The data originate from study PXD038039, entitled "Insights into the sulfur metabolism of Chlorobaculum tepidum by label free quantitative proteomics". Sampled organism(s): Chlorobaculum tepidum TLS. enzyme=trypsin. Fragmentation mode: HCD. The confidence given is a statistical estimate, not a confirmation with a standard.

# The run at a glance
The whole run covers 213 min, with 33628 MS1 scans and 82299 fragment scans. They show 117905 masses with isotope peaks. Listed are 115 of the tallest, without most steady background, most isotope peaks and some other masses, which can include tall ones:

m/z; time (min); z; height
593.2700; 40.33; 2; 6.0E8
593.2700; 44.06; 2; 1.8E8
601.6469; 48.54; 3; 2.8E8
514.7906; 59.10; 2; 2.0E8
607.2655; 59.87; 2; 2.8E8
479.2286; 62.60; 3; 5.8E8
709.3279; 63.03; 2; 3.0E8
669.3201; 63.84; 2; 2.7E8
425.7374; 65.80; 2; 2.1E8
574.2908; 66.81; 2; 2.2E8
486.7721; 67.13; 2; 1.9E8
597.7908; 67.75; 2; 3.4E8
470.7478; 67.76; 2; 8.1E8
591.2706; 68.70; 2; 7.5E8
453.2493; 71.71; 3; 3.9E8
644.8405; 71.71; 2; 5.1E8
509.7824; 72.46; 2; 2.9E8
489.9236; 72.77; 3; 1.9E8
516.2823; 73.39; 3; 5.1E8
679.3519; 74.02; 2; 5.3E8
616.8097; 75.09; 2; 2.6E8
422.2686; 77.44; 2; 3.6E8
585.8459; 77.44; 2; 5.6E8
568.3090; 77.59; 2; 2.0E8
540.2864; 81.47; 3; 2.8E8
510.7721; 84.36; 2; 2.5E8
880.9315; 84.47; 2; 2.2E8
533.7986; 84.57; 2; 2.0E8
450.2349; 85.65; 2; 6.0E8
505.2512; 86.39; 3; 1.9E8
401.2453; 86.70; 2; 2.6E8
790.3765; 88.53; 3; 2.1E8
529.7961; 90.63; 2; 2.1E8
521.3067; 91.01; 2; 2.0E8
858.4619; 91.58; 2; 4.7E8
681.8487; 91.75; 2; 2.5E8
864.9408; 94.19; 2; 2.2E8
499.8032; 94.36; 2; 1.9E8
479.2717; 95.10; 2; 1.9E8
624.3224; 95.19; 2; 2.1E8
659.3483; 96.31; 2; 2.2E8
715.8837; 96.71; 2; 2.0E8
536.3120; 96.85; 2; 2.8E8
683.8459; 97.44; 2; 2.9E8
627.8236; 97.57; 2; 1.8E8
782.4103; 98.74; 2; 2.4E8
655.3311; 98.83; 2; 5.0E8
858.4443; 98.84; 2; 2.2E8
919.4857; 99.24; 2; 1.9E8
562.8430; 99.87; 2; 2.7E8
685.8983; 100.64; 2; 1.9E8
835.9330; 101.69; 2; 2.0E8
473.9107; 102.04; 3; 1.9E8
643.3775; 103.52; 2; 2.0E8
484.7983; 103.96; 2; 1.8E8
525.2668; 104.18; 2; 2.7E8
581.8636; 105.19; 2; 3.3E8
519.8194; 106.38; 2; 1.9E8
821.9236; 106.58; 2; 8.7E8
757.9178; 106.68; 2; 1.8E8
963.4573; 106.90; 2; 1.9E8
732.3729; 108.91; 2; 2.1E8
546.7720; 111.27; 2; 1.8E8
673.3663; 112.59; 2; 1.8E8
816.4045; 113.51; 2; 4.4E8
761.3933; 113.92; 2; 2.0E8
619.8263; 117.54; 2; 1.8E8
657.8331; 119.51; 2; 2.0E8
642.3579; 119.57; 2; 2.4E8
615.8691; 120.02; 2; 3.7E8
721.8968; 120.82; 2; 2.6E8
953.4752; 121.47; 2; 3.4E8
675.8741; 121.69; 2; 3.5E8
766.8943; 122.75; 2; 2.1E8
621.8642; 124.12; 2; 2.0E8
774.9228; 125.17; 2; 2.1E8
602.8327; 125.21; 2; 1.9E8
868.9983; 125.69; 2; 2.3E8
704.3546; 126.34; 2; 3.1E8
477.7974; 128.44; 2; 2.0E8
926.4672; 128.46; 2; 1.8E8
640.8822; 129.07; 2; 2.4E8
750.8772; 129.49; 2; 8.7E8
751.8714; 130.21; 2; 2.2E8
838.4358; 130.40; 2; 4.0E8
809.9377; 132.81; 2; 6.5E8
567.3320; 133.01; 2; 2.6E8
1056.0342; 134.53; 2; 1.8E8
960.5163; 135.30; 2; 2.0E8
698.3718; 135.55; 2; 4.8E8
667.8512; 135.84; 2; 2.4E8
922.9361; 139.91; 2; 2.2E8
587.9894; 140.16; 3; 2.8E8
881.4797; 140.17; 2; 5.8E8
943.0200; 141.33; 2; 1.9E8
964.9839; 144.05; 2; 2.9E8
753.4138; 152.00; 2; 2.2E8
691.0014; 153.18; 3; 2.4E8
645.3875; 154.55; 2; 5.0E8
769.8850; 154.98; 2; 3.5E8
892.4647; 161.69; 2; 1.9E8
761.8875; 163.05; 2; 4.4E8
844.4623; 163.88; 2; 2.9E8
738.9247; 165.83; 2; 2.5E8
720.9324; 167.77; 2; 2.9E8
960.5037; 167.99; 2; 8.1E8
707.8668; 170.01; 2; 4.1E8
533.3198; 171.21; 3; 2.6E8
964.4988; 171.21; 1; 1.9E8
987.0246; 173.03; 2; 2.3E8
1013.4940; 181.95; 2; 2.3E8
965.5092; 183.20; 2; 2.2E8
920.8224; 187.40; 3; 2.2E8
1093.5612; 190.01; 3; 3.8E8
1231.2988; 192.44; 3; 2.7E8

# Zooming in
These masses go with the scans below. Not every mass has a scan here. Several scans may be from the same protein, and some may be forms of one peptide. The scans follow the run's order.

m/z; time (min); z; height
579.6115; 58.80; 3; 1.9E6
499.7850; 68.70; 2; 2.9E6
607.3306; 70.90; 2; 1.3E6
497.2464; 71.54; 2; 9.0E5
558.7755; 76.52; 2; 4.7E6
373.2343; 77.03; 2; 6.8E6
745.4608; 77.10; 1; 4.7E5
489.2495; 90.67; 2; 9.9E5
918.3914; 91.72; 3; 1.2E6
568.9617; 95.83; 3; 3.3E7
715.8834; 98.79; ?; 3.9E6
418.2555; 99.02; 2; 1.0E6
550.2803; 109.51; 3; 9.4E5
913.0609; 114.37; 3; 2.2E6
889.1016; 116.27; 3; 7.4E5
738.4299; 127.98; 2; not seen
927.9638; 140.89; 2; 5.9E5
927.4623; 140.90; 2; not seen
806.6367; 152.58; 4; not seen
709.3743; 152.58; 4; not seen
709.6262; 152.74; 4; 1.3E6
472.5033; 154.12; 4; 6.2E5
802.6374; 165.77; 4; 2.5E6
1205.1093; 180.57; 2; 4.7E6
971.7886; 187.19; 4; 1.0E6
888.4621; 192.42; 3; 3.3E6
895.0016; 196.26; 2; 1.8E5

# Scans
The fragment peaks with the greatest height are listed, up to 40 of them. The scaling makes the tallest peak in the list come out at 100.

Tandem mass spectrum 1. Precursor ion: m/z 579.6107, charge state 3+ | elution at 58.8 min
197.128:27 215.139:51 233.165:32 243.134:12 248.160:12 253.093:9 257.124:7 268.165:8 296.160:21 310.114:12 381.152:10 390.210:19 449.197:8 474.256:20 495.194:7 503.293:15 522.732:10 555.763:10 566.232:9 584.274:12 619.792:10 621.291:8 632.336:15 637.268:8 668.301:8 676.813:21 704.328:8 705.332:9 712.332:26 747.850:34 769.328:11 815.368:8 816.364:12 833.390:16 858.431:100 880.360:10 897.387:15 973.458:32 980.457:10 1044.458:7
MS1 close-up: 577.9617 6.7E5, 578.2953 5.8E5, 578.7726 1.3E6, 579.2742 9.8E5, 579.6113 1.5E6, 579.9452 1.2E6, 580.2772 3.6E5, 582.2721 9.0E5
Rank 1: ELAANAGHDPEEISQR (0.99)
Labelled peaks:
m/z 390.210: y3+
m/z 503.293: y4+
m/z 632.336: y5+
m/z 858.431: y7+
m/z 973.458: y8+
m/z 555.763: y9++
m/z 584.274: y10++
m/z 619.792: y11++
m/z 676.813: y12++
m/z 712.332: y13++
m/z 747.850: y14++
m/z 243.134: b2+
m/z 668.301: y12-NH3++
m/z 296.160: b3-H2O+
m/z 215.139: a2+
m/z 253.093: internal HD
m/z 257.124: internal AAN
m/z 310.114: internal GHD
m/z 381.152: internal AGHD

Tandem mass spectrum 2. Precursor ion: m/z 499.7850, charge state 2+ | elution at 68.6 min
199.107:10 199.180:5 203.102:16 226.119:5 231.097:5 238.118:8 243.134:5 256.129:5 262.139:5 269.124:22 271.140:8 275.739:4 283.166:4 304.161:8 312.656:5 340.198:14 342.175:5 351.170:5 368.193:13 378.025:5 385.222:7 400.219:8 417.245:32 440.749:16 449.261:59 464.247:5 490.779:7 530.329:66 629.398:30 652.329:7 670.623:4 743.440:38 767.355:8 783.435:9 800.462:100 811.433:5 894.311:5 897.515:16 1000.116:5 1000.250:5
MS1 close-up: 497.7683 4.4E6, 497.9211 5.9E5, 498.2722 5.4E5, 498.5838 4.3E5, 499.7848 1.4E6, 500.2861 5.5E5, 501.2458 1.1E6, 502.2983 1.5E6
Rank 1: TPGNVIIER (0.99)
Labelled peaks:
m/z 304.161: y2+
m/z 417.245: y3+
m/z 530.329: y4+
m/z 629.398: y5+
m/z 743.440: y6+
m/z 800.462: y7+
m/z 897.515: y8+
m/z 449.261: y8++
m/z 199.107: b2+
m/z 256.129: b3+
m/z 400.219: y3-NH3+
m/z 783.435: y7-NH3+
m/z 440.749: y8-NH3++
m/z 238.118: b3-H2O+
m/z 490.779: prec-H2O++
m/z 243.134: internal IE
m/z 269.124: internal PGN
m/z 271.140: internal GNV
m/z 368.193: internal PGNV

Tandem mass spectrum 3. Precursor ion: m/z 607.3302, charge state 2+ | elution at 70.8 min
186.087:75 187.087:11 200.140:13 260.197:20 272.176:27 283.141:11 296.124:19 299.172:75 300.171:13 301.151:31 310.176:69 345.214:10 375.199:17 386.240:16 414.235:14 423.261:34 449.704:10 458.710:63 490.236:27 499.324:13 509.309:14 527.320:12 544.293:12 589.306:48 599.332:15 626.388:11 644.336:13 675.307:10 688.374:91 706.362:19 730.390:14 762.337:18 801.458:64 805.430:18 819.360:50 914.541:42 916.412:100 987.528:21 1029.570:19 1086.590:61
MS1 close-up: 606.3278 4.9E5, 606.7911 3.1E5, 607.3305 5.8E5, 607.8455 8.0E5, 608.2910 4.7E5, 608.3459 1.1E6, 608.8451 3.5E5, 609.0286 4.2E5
Rank 1: QVTGVAISPADR (0.60)
Labelled peaks:
m/z 200.140: a2+
Probably mixed in: KGDLLVVNNSR, 2+, precursor 607.85. Ions: b3+ 301.151, b4+ 414.235, y4+ 490.236, b5+ 527.320, y5+ 589.306, b6+ 626.388, y6+ 688.374, y7+ 801.458, y8+ 914.541, y9+ 1029.570, y10+ 1086.590

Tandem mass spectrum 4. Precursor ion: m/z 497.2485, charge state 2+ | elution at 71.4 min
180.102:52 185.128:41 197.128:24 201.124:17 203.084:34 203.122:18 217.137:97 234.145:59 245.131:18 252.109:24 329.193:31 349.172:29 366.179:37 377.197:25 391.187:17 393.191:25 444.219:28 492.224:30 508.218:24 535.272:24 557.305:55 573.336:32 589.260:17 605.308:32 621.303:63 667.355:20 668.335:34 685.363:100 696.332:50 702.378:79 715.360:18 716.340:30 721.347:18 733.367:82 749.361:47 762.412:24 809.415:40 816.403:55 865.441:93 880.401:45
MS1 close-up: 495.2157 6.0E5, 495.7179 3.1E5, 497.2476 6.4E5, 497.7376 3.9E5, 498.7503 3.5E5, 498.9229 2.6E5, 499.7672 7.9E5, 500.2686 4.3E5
Rank 1: IMQLDAM[Oxidation]R (0.65); else IM[Oxidation]QLDAMR (0.30)
Same sequence; the site is what is uncertain.
Labelled peaks (first sequence):
m/z 393.191: y3+
m/z 508.218: y4+
m/z 621.303: y5+
m/z 749.361: y6+
m/z 880.401: y7+
m/z 245.131: b2+
m/z 329.193: y3-CH4SO+
m/z 444.219: y4-CH4SO+
m/z 557.305: y5-CH4SO+
m/z 685.363: y6-CH4SO+
m/z 366.179: y6-H2O++
m/z 816.403: y7-CH4SO+
m/z 217.137: a2+

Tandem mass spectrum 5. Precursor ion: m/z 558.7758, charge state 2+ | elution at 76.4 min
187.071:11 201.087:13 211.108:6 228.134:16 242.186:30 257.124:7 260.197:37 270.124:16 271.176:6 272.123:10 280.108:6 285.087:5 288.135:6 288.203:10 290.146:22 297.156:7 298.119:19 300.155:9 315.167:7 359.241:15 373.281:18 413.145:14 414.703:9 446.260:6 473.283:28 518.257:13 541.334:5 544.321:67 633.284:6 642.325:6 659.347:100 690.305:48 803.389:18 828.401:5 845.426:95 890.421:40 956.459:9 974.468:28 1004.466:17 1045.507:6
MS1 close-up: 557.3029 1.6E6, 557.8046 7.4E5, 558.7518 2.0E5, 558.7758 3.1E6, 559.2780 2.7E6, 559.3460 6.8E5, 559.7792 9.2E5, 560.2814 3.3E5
Rank 1: AAEWDANAIR (0.99)
Labelled peaks:
m/z 288.203: y2+
m/z 359.241: y3+
m/z 473.283: y4+
m/z 544.321: y5+
m/z 659.347: y6+
m/z 845.426: y7+
m/z 974.468: y8+
m/z 1045.507: y9+
m/z 272.123: b3+
m/z 271.176: y2-NH3+
m/z 642.325: y6-NH3+
m/z 828.401: y7-NH3+
m/z 414.703: y7-NH3++
m/z 956.459: y8-H2O+
m/z 187.071: internal DA
m/z 201.087: internal AE
m/z 257.124: internal ANA
Probably mixed in: INSLGDLDDR, 2+, precursor 559.28. Ions: b2+ 228.134, y2+ 290.146, b3+ 315.167, y4+ 518.257, y5+ 633.284, y6+ 690.305, y7+ 803.389, y8+ 890.421, y9+ 1004.466

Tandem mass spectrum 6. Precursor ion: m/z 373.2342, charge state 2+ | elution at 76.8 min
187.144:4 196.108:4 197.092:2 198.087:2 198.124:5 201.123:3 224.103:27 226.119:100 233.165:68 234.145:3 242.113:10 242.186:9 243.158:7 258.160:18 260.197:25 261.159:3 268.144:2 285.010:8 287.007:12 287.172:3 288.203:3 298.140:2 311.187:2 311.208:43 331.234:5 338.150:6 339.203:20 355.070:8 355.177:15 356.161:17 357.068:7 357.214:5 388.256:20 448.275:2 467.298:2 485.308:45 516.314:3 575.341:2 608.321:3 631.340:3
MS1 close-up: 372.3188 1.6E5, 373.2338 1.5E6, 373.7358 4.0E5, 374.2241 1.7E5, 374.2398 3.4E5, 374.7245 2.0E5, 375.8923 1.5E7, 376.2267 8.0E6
Rank 1: FIPGAIK (0.99)
Labelled peaks:
m/z 260.197: y2+
m/z 331.234: y3+
m/z 388.256: y4+
m/z 485.308: y5+
m/z 243.158: y5++
m/z 261.159: b2+
m/z 242.186: y2-H2O+
m/z 233.165: a2+
m/z 226.119: internal PGA
m/z 339.203: internal IPGA

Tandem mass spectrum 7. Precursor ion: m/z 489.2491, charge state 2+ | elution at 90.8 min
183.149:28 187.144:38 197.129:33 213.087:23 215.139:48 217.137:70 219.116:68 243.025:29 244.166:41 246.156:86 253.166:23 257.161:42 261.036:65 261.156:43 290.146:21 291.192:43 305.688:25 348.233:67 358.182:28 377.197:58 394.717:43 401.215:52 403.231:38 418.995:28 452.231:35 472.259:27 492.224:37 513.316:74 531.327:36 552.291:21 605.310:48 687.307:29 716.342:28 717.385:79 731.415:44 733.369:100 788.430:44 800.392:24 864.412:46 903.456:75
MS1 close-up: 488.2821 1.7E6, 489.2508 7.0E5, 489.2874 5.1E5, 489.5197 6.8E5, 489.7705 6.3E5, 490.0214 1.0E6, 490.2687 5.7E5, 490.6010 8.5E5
Rank 1: IMQLDAMR (0.99)
Labelled peaks:
m/z 377.197: y3+
m/z 492.224: y4+
m/z 605.310: y5+
m/z 733.369: y6+
m/z 864.412: y7+
m/z 716.342: y6-NH3+
m/z 358.182: y6-H2O++
m/z 217.137: a2+

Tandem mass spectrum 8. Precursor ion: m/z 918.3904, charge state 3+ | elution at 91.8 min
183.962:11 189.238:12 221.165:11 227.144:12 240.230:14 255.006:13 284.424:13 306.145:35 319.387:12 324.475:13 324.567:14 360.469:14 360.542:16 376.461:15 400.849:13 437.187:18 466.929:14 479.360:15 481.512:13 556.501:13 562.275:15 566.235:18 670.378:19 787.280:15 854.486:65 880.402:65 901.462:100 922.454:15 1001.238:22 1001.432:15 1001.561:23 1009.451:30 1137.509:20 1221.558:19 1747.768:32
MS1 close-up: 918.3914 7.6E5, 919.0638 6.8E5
Rank 1: TGFAEGAGNHPAETEM[Oxidation]QEGFNSWNR (0.60)
Labelled peaks:
m/z 562.275: y4+
m/z 880.402: y7+
m/z 1009.451: y8+
m/z 1137.509: y9+
m/z 306.145: b3+
m/z 1747.768: y15-CH4SO+

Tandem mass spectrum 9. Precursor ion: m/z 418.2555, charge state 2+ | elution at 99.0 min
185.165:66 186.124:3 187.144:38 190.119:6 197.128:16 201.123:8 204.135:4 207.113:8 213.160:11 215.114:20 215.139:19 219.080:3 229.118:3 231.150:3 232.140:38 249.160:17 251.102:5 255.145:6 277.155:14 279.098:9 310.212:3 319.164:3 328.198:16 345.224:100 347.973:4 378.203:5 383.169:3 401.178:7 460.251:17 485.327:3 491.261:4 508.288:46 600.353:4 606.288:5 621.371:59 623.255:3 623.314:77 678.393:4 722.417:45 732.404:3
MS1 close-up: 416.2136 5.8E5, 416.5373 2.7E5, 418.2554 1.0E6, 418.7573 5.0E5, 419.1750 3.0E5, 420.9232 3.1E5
Rank 1: ITLYIGR (0.99)
Labelled peaks:
m/z 232.140: y2+
m/z 345.224: y3+
m/z 508.288: y4+
m/z 621.371: y5+
m/z 722.417: y6+
m/z 215.139: b2+
m/z 215.114: y2-NH3+
m/z 328.198: y3-NH3+
m/z 491.261: y4-NH3+
m/z 197.128: b2-H2O+
m/z 310.212: b3-H2O+
m/z 187.144: a2+
m/z 249.160: internal LY-CO
m/z 277.155: internal LY
m/z 378.203: internal TLY

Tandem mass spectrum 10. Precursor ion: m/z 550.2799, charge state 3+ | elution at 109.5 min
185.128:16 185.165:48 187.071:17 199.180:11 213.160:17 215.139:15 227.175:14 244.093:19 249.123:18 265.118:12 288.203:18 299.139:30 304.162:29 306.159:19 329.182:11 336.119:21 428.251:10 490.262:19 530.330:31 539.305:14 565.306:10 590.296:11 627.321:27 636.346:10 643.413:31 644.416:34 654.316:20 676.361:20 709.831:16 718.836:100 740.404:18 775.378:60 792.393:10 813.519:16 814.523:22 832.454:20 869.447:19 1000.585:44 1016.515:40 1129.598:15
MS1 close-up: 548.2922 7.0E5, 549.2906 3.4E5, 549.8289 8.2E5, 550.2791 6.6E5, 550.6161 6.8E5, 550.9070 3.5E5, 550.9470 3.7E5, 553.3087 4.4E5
Rank 1: LADGYLFEIHSQQK (0.99)
Labelled peaks:
m/z 490.262: y4+
m/z 627.321: y5+
m/z 740.404: y6+
m/z 869.447: y7+
m/z 1016.515: y8+
m/z 1129.598: y9+
m/z 565.306: y9++
m/z 185.128: b2+

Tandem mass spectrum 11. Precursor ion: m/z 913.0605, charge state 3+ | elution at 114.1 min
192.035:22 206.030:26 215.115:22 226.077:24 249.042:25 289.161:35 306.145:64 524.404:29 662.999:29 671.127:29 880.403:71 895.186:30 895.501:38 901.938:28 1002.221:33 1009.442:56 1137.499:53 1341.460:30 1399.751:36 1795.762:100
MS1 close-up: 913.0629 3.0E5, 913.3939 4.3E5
Rank 1: TGFAEGAGNHPAETEMQEGFNSWNR (0.90)
Labelled peaks:
m/z 289.161: y2+
m/z 880.403: y7+
m/z 1009.442: y8+
m/z 1137.499: y9+
m/z 1795.762: y15+
m/z 306.145: b3+

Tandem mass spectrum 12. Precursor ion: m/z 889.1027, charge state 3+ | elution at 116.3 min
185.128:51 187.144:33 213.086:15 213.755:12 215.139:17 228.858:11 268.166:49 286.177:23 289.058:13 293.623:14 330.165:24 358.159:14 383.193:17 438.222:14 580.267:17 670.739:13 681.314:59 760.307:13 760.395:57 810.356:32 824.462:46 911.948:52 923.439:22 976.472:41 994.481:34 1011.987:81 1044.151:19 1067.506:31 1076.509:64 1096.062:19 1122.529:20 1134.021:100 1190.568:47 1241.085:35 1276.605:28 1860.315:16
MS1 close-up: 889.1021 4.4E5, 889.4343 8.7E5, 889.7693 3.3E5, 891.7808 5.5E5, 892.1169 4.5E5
Rank 1: LATLDEAESTDRLQQALETSSSSGR (0.99)
Labelled peaks:
m/z 580.267: y6+
m/z 681.314: y7+
m/z 810.356: y8+
m/z 923.439: y9+
m/z 994.481: y10+
m/z 1122.529: y11+
m/z 760.395: y14++
m/z 911.948: y17++
m/z 976.472: y18++
m/z 1011.987: y19++
m/z 1076.509: y20++
m/z 1134.021: y21++
m/z 1190.568: y22++
m/z 1241.085: y23++
m/z 1276.605: y24++
m/z 185.128: b2+
m/z 286.177: b3+
m/z 1067.506: y20-H2O++
m/z 268.166: b3-H2O+
m/z 187.144: internal TL-CO
m/z 215.139: internal TL
m/z 330.165: internal TLD
m/z 358.159: internal LDE

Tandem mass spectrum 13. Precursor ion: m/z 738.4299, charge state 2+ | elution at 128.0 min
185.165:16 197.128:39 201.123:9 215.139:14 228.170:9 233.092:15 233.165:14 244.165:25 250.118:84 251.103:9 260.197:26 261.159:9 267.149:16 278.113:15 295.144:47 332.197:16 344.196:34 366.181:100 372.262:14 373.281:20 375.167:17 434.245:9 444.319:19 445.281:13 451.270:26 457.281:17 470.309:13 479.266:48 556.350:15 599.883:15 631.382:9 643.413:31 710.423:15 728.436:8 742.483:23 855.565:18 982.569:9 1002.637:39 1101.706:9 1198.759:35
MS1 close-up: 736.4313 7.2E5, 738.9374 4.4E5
Rank 1: NYPVFLVTAVKPK (0.90)
Labelled peaks:
m/z 244.165: y2+
m/z 372.262: y3+
m/z 643.413: y6+
m/z 742.483: y7+
m/z 855.565: y8+
m/z 1002.637: y9+
m/z 1101.706: y10+
m/z 1198.759: y11+
m/z 599.883: y11++
m/z 278.113: b2+
m/z 375.167: b3+
m/z 250.118: a2+
m/z 344.196: internal PVF
m/z 457.281: internal PVFL
m/z 556.350: internal PVFLV

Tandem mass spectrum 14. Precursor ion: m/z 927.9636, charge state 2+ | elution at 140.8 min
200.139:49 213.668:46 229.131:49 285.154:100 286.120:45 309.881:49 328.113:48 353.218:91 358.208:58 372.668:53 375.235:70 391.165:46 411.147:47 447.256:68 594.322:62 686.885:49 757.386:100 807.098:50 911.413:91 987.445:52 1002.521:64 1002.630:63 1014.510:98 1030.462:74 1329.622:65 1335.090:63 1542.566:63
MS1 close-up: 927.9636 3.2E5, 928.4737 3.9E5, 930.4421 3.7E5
Rank 1: GLNLQENAAWYFTQAK as its M+1 isotope (0.85)
Labelled peaks:
m/z 447.256: y4+
m/z 594.322: y5+
m/z 757.386: y6+
m/z 1014.510: y8+
m/z 285.154: b3+
m/z 200.139: y2-H2O+

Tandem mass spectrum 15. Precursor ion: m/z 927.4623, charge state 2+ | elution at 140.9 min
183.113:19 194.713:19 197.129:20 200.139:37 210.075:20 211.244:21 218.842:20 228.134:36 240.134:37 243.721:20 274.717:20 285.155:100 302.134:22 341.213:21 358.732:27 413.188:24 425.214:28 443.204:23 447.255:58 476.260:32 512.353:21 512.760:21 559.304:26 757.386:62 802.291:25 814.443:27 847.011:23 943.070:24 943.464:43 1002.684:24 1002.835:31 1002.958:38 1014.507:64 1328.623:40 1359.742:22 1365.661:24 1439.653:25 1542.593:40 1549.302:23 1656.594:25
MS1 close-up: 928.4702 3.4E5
Rank 1: GLNLQENAAWYFTQAK (0.90)
Labelled peaks:
m/z 447.255: y4+
m/z 757.386: y6+
m/z 943.464: y7+
m/z 1014.507: y8+
m/z 1328.623: y11+
m/z 285.155: b3+
m/z 200.139: y2-H2O+
m/z 1439.653: y12-NH3+
m/z 443.204: internal NAAW

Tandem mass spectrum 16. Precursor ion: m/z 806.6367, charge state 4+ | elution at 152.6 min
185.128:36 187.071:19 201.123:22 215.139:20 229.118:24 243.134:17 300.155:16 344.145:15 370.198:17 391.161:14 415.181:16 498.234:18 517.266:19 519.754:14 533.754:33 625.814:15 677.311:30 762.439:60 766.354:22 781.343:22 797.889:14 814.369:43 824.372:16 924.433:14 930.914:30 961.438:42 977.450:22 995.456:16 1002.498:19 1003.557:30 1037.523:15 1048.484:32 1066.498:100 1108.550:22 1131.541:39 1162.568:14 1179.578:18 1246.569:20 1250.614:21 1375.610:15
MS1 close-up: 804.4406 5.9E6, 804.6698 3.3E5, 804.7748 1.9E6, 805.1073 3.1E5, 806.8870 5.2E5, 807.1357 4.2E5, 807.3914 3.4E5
Rank 1: ELIGHM[Oxidation]SPGGALAIADLDAEDGLFHNDATEK (0.90)
Labelled peaks:
m/z 677.311: y6+
m/z 814.369: y7+
m/z 961.438: y8+
m/z 1131.541: y10+
m/z 1246.569: y11+
m/z 1375.610: y12+
m/z 781.343: y14++
m/z 930.914: y17++
m/z 243.134: b2+
m/z 995.456: b10+
m/z 498.234: b10++
m/z 1066.498: b11+
m/z 533.754: b11++
m/z 1179.578: b12+
m/z 1250.614: b13+
m/z 625.814: b13++
m/z 766.354: b7-H2O+
m/z 977.450: b10-H2O+
m/z 1002.498: b11-CH4SO+
m/z 1048.484: b11-H2O+
m/z 215.139: a2+
m/z 185.128: internal AL
m/z 187.071: internal AD
m/z 201.123: internal DL-CO
m/z 229.118: internal DL
m/z 300.155: internal IAD
m/z 344.145: internal DLD
m/z 415.181: internal ADLD

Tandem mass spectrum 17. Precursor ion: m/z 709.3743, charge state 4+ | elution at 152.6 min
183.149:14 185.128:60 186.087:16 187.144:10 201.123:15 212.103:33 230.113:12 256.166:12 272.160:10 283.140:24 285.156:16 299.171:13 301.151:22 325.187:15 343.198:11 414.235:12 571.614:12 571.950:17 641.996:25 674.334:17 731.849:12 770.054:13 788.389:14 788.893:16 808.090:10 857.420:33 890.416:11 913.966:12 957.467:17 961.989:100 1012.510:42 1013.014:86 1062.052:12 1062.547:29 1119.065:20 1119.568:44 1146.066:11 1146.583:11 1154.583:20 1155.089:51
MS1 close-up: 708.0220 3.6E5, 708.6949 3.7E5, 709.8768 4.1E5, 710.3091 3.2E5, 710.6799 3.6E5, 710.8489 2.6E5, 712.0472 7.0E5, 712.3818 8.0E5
Rank 1: IAASAIANVTPLHLDFSRPEEAAGLDR (0.99)
Labelled peaks:
m/z 957.467: y9+
m/z 674.334: y12++
m/z 731.849: y13++
m/z 788.389: y14++
m/z 571.614: y15+++
m/z 961.989: y17++
m/z 1012.510: y18++
m/z 1062.052: y19++
m/z 1119.065: y20++
m/z 1154.583: y21++
m/z 770.054: y21+++
m/z 185.128: b2+
m/z 256.166: b3+
m/z 343.198: b4+
m/z 414.235: b5+
m/z 1146.066: y21-NH3++
m/z 325.187: b4-H2O+
m/z 186.087: internal AN
m/z 201.123: internal VT
m/z 212.103: internal AAS-H2O
m/z 230.113: internal AAS
m/z 272.160: internal SAI
m/z 285.156: internal ANV
m/z 299.171: internal IAN
m/z 301.151: internal AASA
m/z 571.950: y15+++ M+1
m/z 788.893: y14++ M+1
m/z 1013.014: y18++ M+1
m/z 1062.547: y19++ M+1
m/z 1119.568: y20++ M+1
m/z 1155.089: y21++ M+1

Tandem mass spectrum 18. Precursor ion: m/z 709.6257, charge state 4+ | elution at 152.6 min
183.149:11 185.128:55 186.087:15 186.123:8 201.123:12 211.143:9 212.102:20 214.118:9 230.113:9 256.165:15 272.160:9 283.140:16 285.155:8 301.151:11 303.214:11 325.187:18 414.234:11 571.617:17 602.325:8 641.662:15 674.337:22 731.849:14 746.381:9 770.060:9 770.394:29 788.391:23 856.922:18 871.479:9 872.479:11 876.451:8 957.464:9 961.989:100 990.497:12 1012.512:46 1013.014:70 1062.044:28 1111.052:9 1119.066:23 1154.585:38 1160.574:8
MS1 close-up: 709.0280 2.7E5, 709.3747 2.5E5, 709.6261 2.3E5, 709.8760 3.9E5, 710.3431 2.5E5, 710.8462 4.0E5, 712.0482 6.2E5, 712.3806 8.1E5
Rank 1: IAASAIANVTPLHLDFSRPEEAAGLDR as its M+1 isotope (0.99)
Labelled peaks:
m/z 602.325: y6+
m/z 957.464: y9+
m/z 674.337: y12++
m/z 731.849: y13++
m/z 788.391: y14++
m/z 856.922: y15++
m/z 571.617: y15+++
m/z 961.989: y17++
m/z 641.662: y17+++
m/z 1012.512: y18++
m/z 1062.044: y19++
m/z 1119.066: y20++
m/z 746.381: y20+++
m/z 1154.585: y21++
m/z 770.060: y21+++
m/z 185.128: b2+
m/z 256.165: b3+
m/z 414.234: b5+
m/z 325.187: b4-H2O+
m/z 183.149: internal PL-CO
m/z 186.087: internal AN
m/z 186.123: internal NV-CO
m/z 201.123: internal VT
m/z 211.143: internal PL
m/z 212.102: internal AAS-H2O
m/z 214.118: internal NV
m/z 230.113: internal AAS
m/z 272.160: internal SAI
m/z 285.155: internal ANV
m/z 301.151: internal AASA
m/z 770.394: y21+++ M+1
m/z 1013.014: y18++ M+1

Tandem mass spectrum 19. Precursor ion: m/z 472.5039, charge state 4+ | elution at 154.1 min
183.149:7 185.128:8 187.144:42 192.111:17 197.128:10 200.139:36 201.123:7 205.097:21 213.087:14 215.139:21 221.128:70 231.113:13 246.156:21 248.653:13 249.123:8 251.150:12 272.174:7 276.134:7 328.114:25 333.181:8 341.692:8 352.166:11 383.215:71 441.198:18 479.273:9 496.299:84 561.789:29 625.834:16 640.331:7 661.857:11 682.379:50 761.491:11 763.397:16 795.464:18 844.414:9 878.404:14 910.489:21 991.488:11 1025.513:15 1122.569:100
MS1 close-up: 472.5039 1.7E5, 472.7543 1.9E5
Rank 1: LTFGFAKPDDLWLHAR (0.99)
Labelled peaks:
m/z 246.156: y2+
m/z 383.215: y3+
m/z 192.111: y3++
m/z 496.299: y4+
m/z 248.653: y4++
m/z 682.379: y5+
m/z 341.692: y5++
m/z 795.464: y6+
m/z 910.489: y7+
m/z 1025.513: y8+
m/z 1122.569: y9+
m/z 561.789: y9++
m/z 625.834: y10++
m/z 763.397: y13++
m/z 215.139: b2+
m/z 479.273: y4-NH3+
m/z 333.181: y5-NH3++
m/z 197.128: b2-H2O+
m/z 187.144: a2+
m/z 200.139: internal AK
m/z 205.097: internal FG
m/z 213.087: internal PD
m/z 221.128: internal TF-CO
m/z 231.113: internal TF-H2O
m/z 249.123: internal TF
m/z 251.150: internal LH
m/z 276.134: internal GFA
m/z 328.114: internal PDD
m/z 352.166: internal FGF
m/z 441.198: internal PDDL

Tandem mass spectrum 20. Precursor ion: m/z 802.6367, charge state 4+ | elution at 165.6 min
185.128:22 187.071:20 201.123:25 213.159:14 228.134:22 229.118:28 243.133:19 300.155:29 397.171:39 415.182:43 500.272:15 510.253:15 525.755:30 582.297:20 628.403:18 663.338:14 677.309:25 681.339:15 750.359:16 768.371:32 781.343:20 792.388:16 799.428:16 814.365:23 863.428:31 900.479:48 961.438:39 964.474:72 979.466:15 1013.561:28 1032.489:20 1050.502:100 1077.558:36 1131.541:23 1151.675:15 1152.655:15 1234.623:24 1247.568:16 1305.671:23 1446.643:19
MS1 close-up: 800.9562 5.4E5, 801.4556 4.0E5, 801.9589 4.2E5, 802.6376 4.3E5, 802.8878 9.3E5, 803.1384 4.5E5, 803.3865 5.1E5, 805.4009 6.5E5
Relative to scan 16, this peptide measures about 16.00 Da lighter. The peaks in common include that scan's b2+, y6+, y7+, y8+, y10+ and y14++. Shifted by that mass, divided by the ion's charge: that scan's b10+ to 979.466, b11+ to 1050.502, b11++ to 525.755, b13+ to 1234.623.
Rank 1: ELIGHMSPGGALAIADLDAEDGLFHNDATEK (0.90)
Labelled peaks:
m/z 677.309: y6+
m/z 814.365: y7+
m/z 961.438: y8+
m/z 1131.541: y10+
m/z 1446.643: y13+
m/z 781.343: y14++
m/z 243.133: b2+
m/z 681.339: b6+
m/z 768.371: b7+
m/z 979.466: b10+
m/z 1050.502: b11+
m/z 525.755: b11++
m/z 582.297: b12++
m/z 1234.623: b13+
m/z 750.359: b7-H2O+
m/z 1032.489: b11-H2O+
m/z 185.128: internal AL
m/z 201.123: internal DL-CO
m/z 229.118: internal DL
Probably mixed in: EGIDLLTAEDILM[Oxidation]R, 2+, precursor 802.91. Ions: b2+ 187.071, b3+ 300.155, b4+ 415.182, y6+ 792.388, y7+ 863.428, y8+ 964.474, y9+ 1077.558, y11+ 1305.671

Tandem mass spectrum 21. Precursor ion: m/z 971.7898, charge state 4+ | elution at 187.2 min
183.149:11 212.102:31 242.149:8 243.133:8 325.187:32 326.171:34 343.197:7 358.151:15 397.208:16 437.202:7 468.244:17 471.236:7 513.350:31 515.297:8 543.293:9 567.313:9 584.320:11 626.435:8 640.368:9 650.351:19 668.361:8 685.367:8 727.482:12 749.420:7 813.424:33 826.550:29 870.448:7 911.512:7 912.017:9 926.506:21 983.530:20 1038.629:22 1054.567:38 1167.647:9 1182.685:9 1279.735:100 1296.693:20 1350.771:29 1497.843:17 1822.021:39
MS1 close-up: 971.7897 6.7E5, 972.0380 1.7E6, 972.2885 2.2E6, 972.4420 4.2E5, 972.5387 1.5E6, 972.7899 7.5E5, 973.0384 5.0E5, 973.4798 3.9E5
Rank 1: YGHLLTGAIGAIEPLDAAVTVPNLFAPGSPDVTIPLKR (0.99)
Labelled peaks:
m/z 513.350: y4+
m/z 626.435: y5+
m/z 727.482: y6+
m/z 826.550: y7+
m/z 1038.629: y9+
m/z 1182.685: y11+
m/z 1279.735: y12+
m/z 640.368: y12++
m/z 1350.771: y13+
m/z 1497.843: y14+
m/z 749.420: y14++
m/z 1822.021: y17+
m/z 911.512: y17++
m/z 358.151: b3+
m/z 471.236: b4+
m/z 584.320: b5+
m/z 685.367: b6+
m/z 813.424: b8+
m/z 926.506: b9+
m/z 983.530: b10+
m/z 1054.567: b11+
m/z 1167.647: b12+
m/z 1296.693: b13+
m/z 212.102: internal PN
m/z 242.149: internal GAI
m/z 243.133: internal IE
m/z 325.187: internal PNL
m/z 326.171: internal PLD
m/z 343.197: internal LTGA
m/z 397.208: internal PLDA
m/z 468.244: internal PLDAA
m/z 543.293: internal PNLFA
m/z 567.313: internal PLDAAV
m/z 912.017: y17++ M+1

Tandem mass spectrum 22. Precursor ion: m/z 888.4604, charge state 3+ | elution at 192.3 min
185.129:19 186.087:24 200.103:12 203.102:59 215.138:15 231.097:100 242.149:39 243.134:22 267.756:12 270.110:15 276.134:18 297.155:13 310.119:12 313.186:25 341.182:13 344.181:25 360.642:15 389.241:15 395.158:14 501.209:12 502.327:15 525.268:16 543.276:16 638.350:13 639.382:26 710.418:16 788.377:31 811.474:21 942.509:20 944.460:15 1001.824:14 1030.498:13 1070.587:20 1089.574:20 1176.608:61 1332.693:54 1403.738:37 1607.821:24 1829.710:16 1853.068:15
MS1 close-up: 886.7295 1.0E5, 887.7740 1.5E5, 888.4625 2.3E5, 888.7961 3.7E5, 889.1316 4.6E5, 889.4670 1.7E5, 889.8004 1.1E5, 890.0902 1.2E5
Rank 1: TELQALLESAGFAGVSFMTAHIIEK (0.99)
Labelled peaks:
m/z 389.241: y3+
m/z 502.327: y4+
m/z 639.382: y5+
m/z 710.418: y6+
m/z 811.474: y7+
m/z 942.509: y8+
m/z 1089.574: y9+
m/z 1176.608: y10+
m/z 638.350: y11++
m/z 1332.693: y12+
m/z 1403.738: y13+
m/z 1607.821: y15+
m/z 231.097: b2+
m/z 344.181: b3+
m/z 543.276: b5+
m/z 525.268: b5-H2O+
m/z 203.102: a2+
m/z 185.129: internal AL
m/z 200.103: internal QA
m/z 215.138: internal EL-CO
m/z 242.149: internal LQ
m/z 243.134: internal EL
m/z 276.134: internal AGF
m/z 313.186: internal LQA

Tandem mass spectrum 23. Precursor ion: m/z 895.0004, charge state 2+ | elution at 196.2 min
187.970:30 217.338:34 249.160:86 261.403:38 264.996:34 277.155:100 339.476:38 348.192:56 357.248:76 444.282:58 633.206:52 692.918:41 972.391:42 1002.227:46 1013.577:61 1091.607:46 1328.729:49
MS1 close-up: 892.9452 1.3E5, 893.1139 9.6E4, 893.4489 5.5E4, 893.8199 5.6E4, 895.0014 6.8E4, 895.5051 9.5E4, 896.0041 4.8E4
Rank 1: LYALDTVIDDLLSPLK (0.90)
Labelled peaks:
m/z 357.248: y3+
m/z 444.282: y4+
m/z 1013.577: y9+
m/z 1328.729: y12+
m/z 277.155: b2+
m/z 348.192: b3+
m/z 249.160: a2+

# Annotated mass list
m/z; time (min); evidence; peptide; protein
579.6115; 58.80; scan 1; ELAANAGHDPEEISQR; Fibronectin-binding protein, putative (Q8KEE4)
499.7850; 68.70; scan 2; TPGNVIIER; Fibronectin-binding protein, putative (Q8KEE4)
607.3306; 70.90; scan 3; QVTGVAISPADR (uncertain); Fibronectin-binding protein, putative (Q8KEE4), if the peptide is right
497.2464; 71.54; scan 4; IMQLDAM[Oxidation]R (site uncertain); rpe
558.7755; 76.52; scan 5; AAEWDANAIR; Methyltransferase, putative (Q8KE04)
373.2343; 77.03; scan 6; FIPGAIK; rpe
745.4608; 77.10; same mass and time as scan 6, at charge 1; FIPGAIK; rpe
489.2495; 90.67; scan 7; IMQLDAMR; rpe
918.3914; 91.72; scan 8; TGFAEGAGNHPAETEM[Oxidation]QEGFNSWNR (uncertain); YbhB/YbcL family Raf kinase inhibitor-like protein (Q8KET2), if the peptide is right
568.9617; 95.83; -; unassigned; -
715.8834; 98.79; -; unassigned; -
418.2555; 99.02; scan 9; ITLYIGR; Fibronectin-binding protein, putative (Q8KEE4)
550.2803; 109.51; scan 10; LADGYLFEIHSQQK; Fibronectin-binding protein, putative (Q8KEE4)
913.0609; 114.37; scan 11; TGFAEGAGNHPAETEMQEGFNSWNR; YbhB/YbcL family Raf kinase inhibitor-like protein (Q8KET2)
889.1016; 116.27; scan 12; LATLDEAESTDRLQQALETSSSSGR; Fibronectin-binding protein, putative (Q8KEE4)
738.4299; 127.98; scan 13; NYPVFLVTAVKPK; Methyltransferase, putative (Q8KE04)
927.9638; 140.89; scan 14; GLNLQENAAWYFTQAK as its M+1 isotope; Fibronectin-binding protein, putative (Q8KEE4)
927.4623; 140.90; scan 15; GLNLQENAAWYFTQAK; Fibronectin-binding protein, putative (Q8KEE4)
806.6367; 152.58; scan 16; ELIGHM[Oxidation]SPGGALAIADLDAEDGLFHNDATEK; Methyltransferase, putative (Q8KE04)
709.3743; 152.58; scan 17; IAASAIANVTPLHLDFSRPEEAAGLDR; Methyltransferase, putative (Q8KE04)
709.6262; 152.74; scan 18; IAASAIANVTPLHLDFSRPEEAAGLDR as its M+1 isotope; Methyltransferase, putative (Q8KE04)
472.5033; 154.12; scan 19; LTFGFAKPDDLWLHAR; Fibronectin-binding protein, putative (Q8KEE4)
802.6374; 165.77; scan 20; ELIGHMSPGGALAIADLDAEDGLFHNDATEK; Methyltransferase, putative (Q8KE04)
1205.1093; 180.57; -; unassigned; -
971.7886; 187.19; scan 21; YGHLLTGAIGAIEPLDAAVTVPNLFAPGSPDVTIPLKR; Fibronectin-binding protein, putative (Q8KEE4)
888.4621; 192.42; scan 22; TELQALLESAGFAGVSFMTAHIIEK; Methyltransferase, putative (Q8KE04)
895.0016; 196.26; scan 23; LYALDTVIDDLLSPLK; YbhB/YbcL family Raf kinase inhibitor-like protein (Q8KET2)

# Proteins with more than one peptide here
- Scans 1, 2, 9, 10, 12, 14, 15, 19 and 21: 8 peptides of Fibronectin-binding protein, putative (CT0745, Q8KEE4). These scans cover residues 19-32, 291-306, 310-363, 390-414, 439-445, 453-468 and 523-531 of its 542 residues. Scan 3 may belong here too.
- Scans 4, 6 and 7: 2 peptides of Ribulose-phosphate 3-epimerase (rpe, Q8KBW2). These scans cover residues 151-157 and 159-166 of its 220 residues.
- Scans 5, 13, 16, 17, 18, 20 and 22: 5 peptides of Methyltransferase, putative (CT0890, Q8KE04). These scans cover residues 16-25, 86-112, 135-165, 173-197 and 206-218 of its 219 residues.
- Scans 11 and 23: 2 peptides of YbhB/YbcL family Raf kinase inhibitor-like protein (CT0600, Q8KET2). These scans cover residues 107-131 and 150-165 of its 191 residues. Scan 8 may belong here too.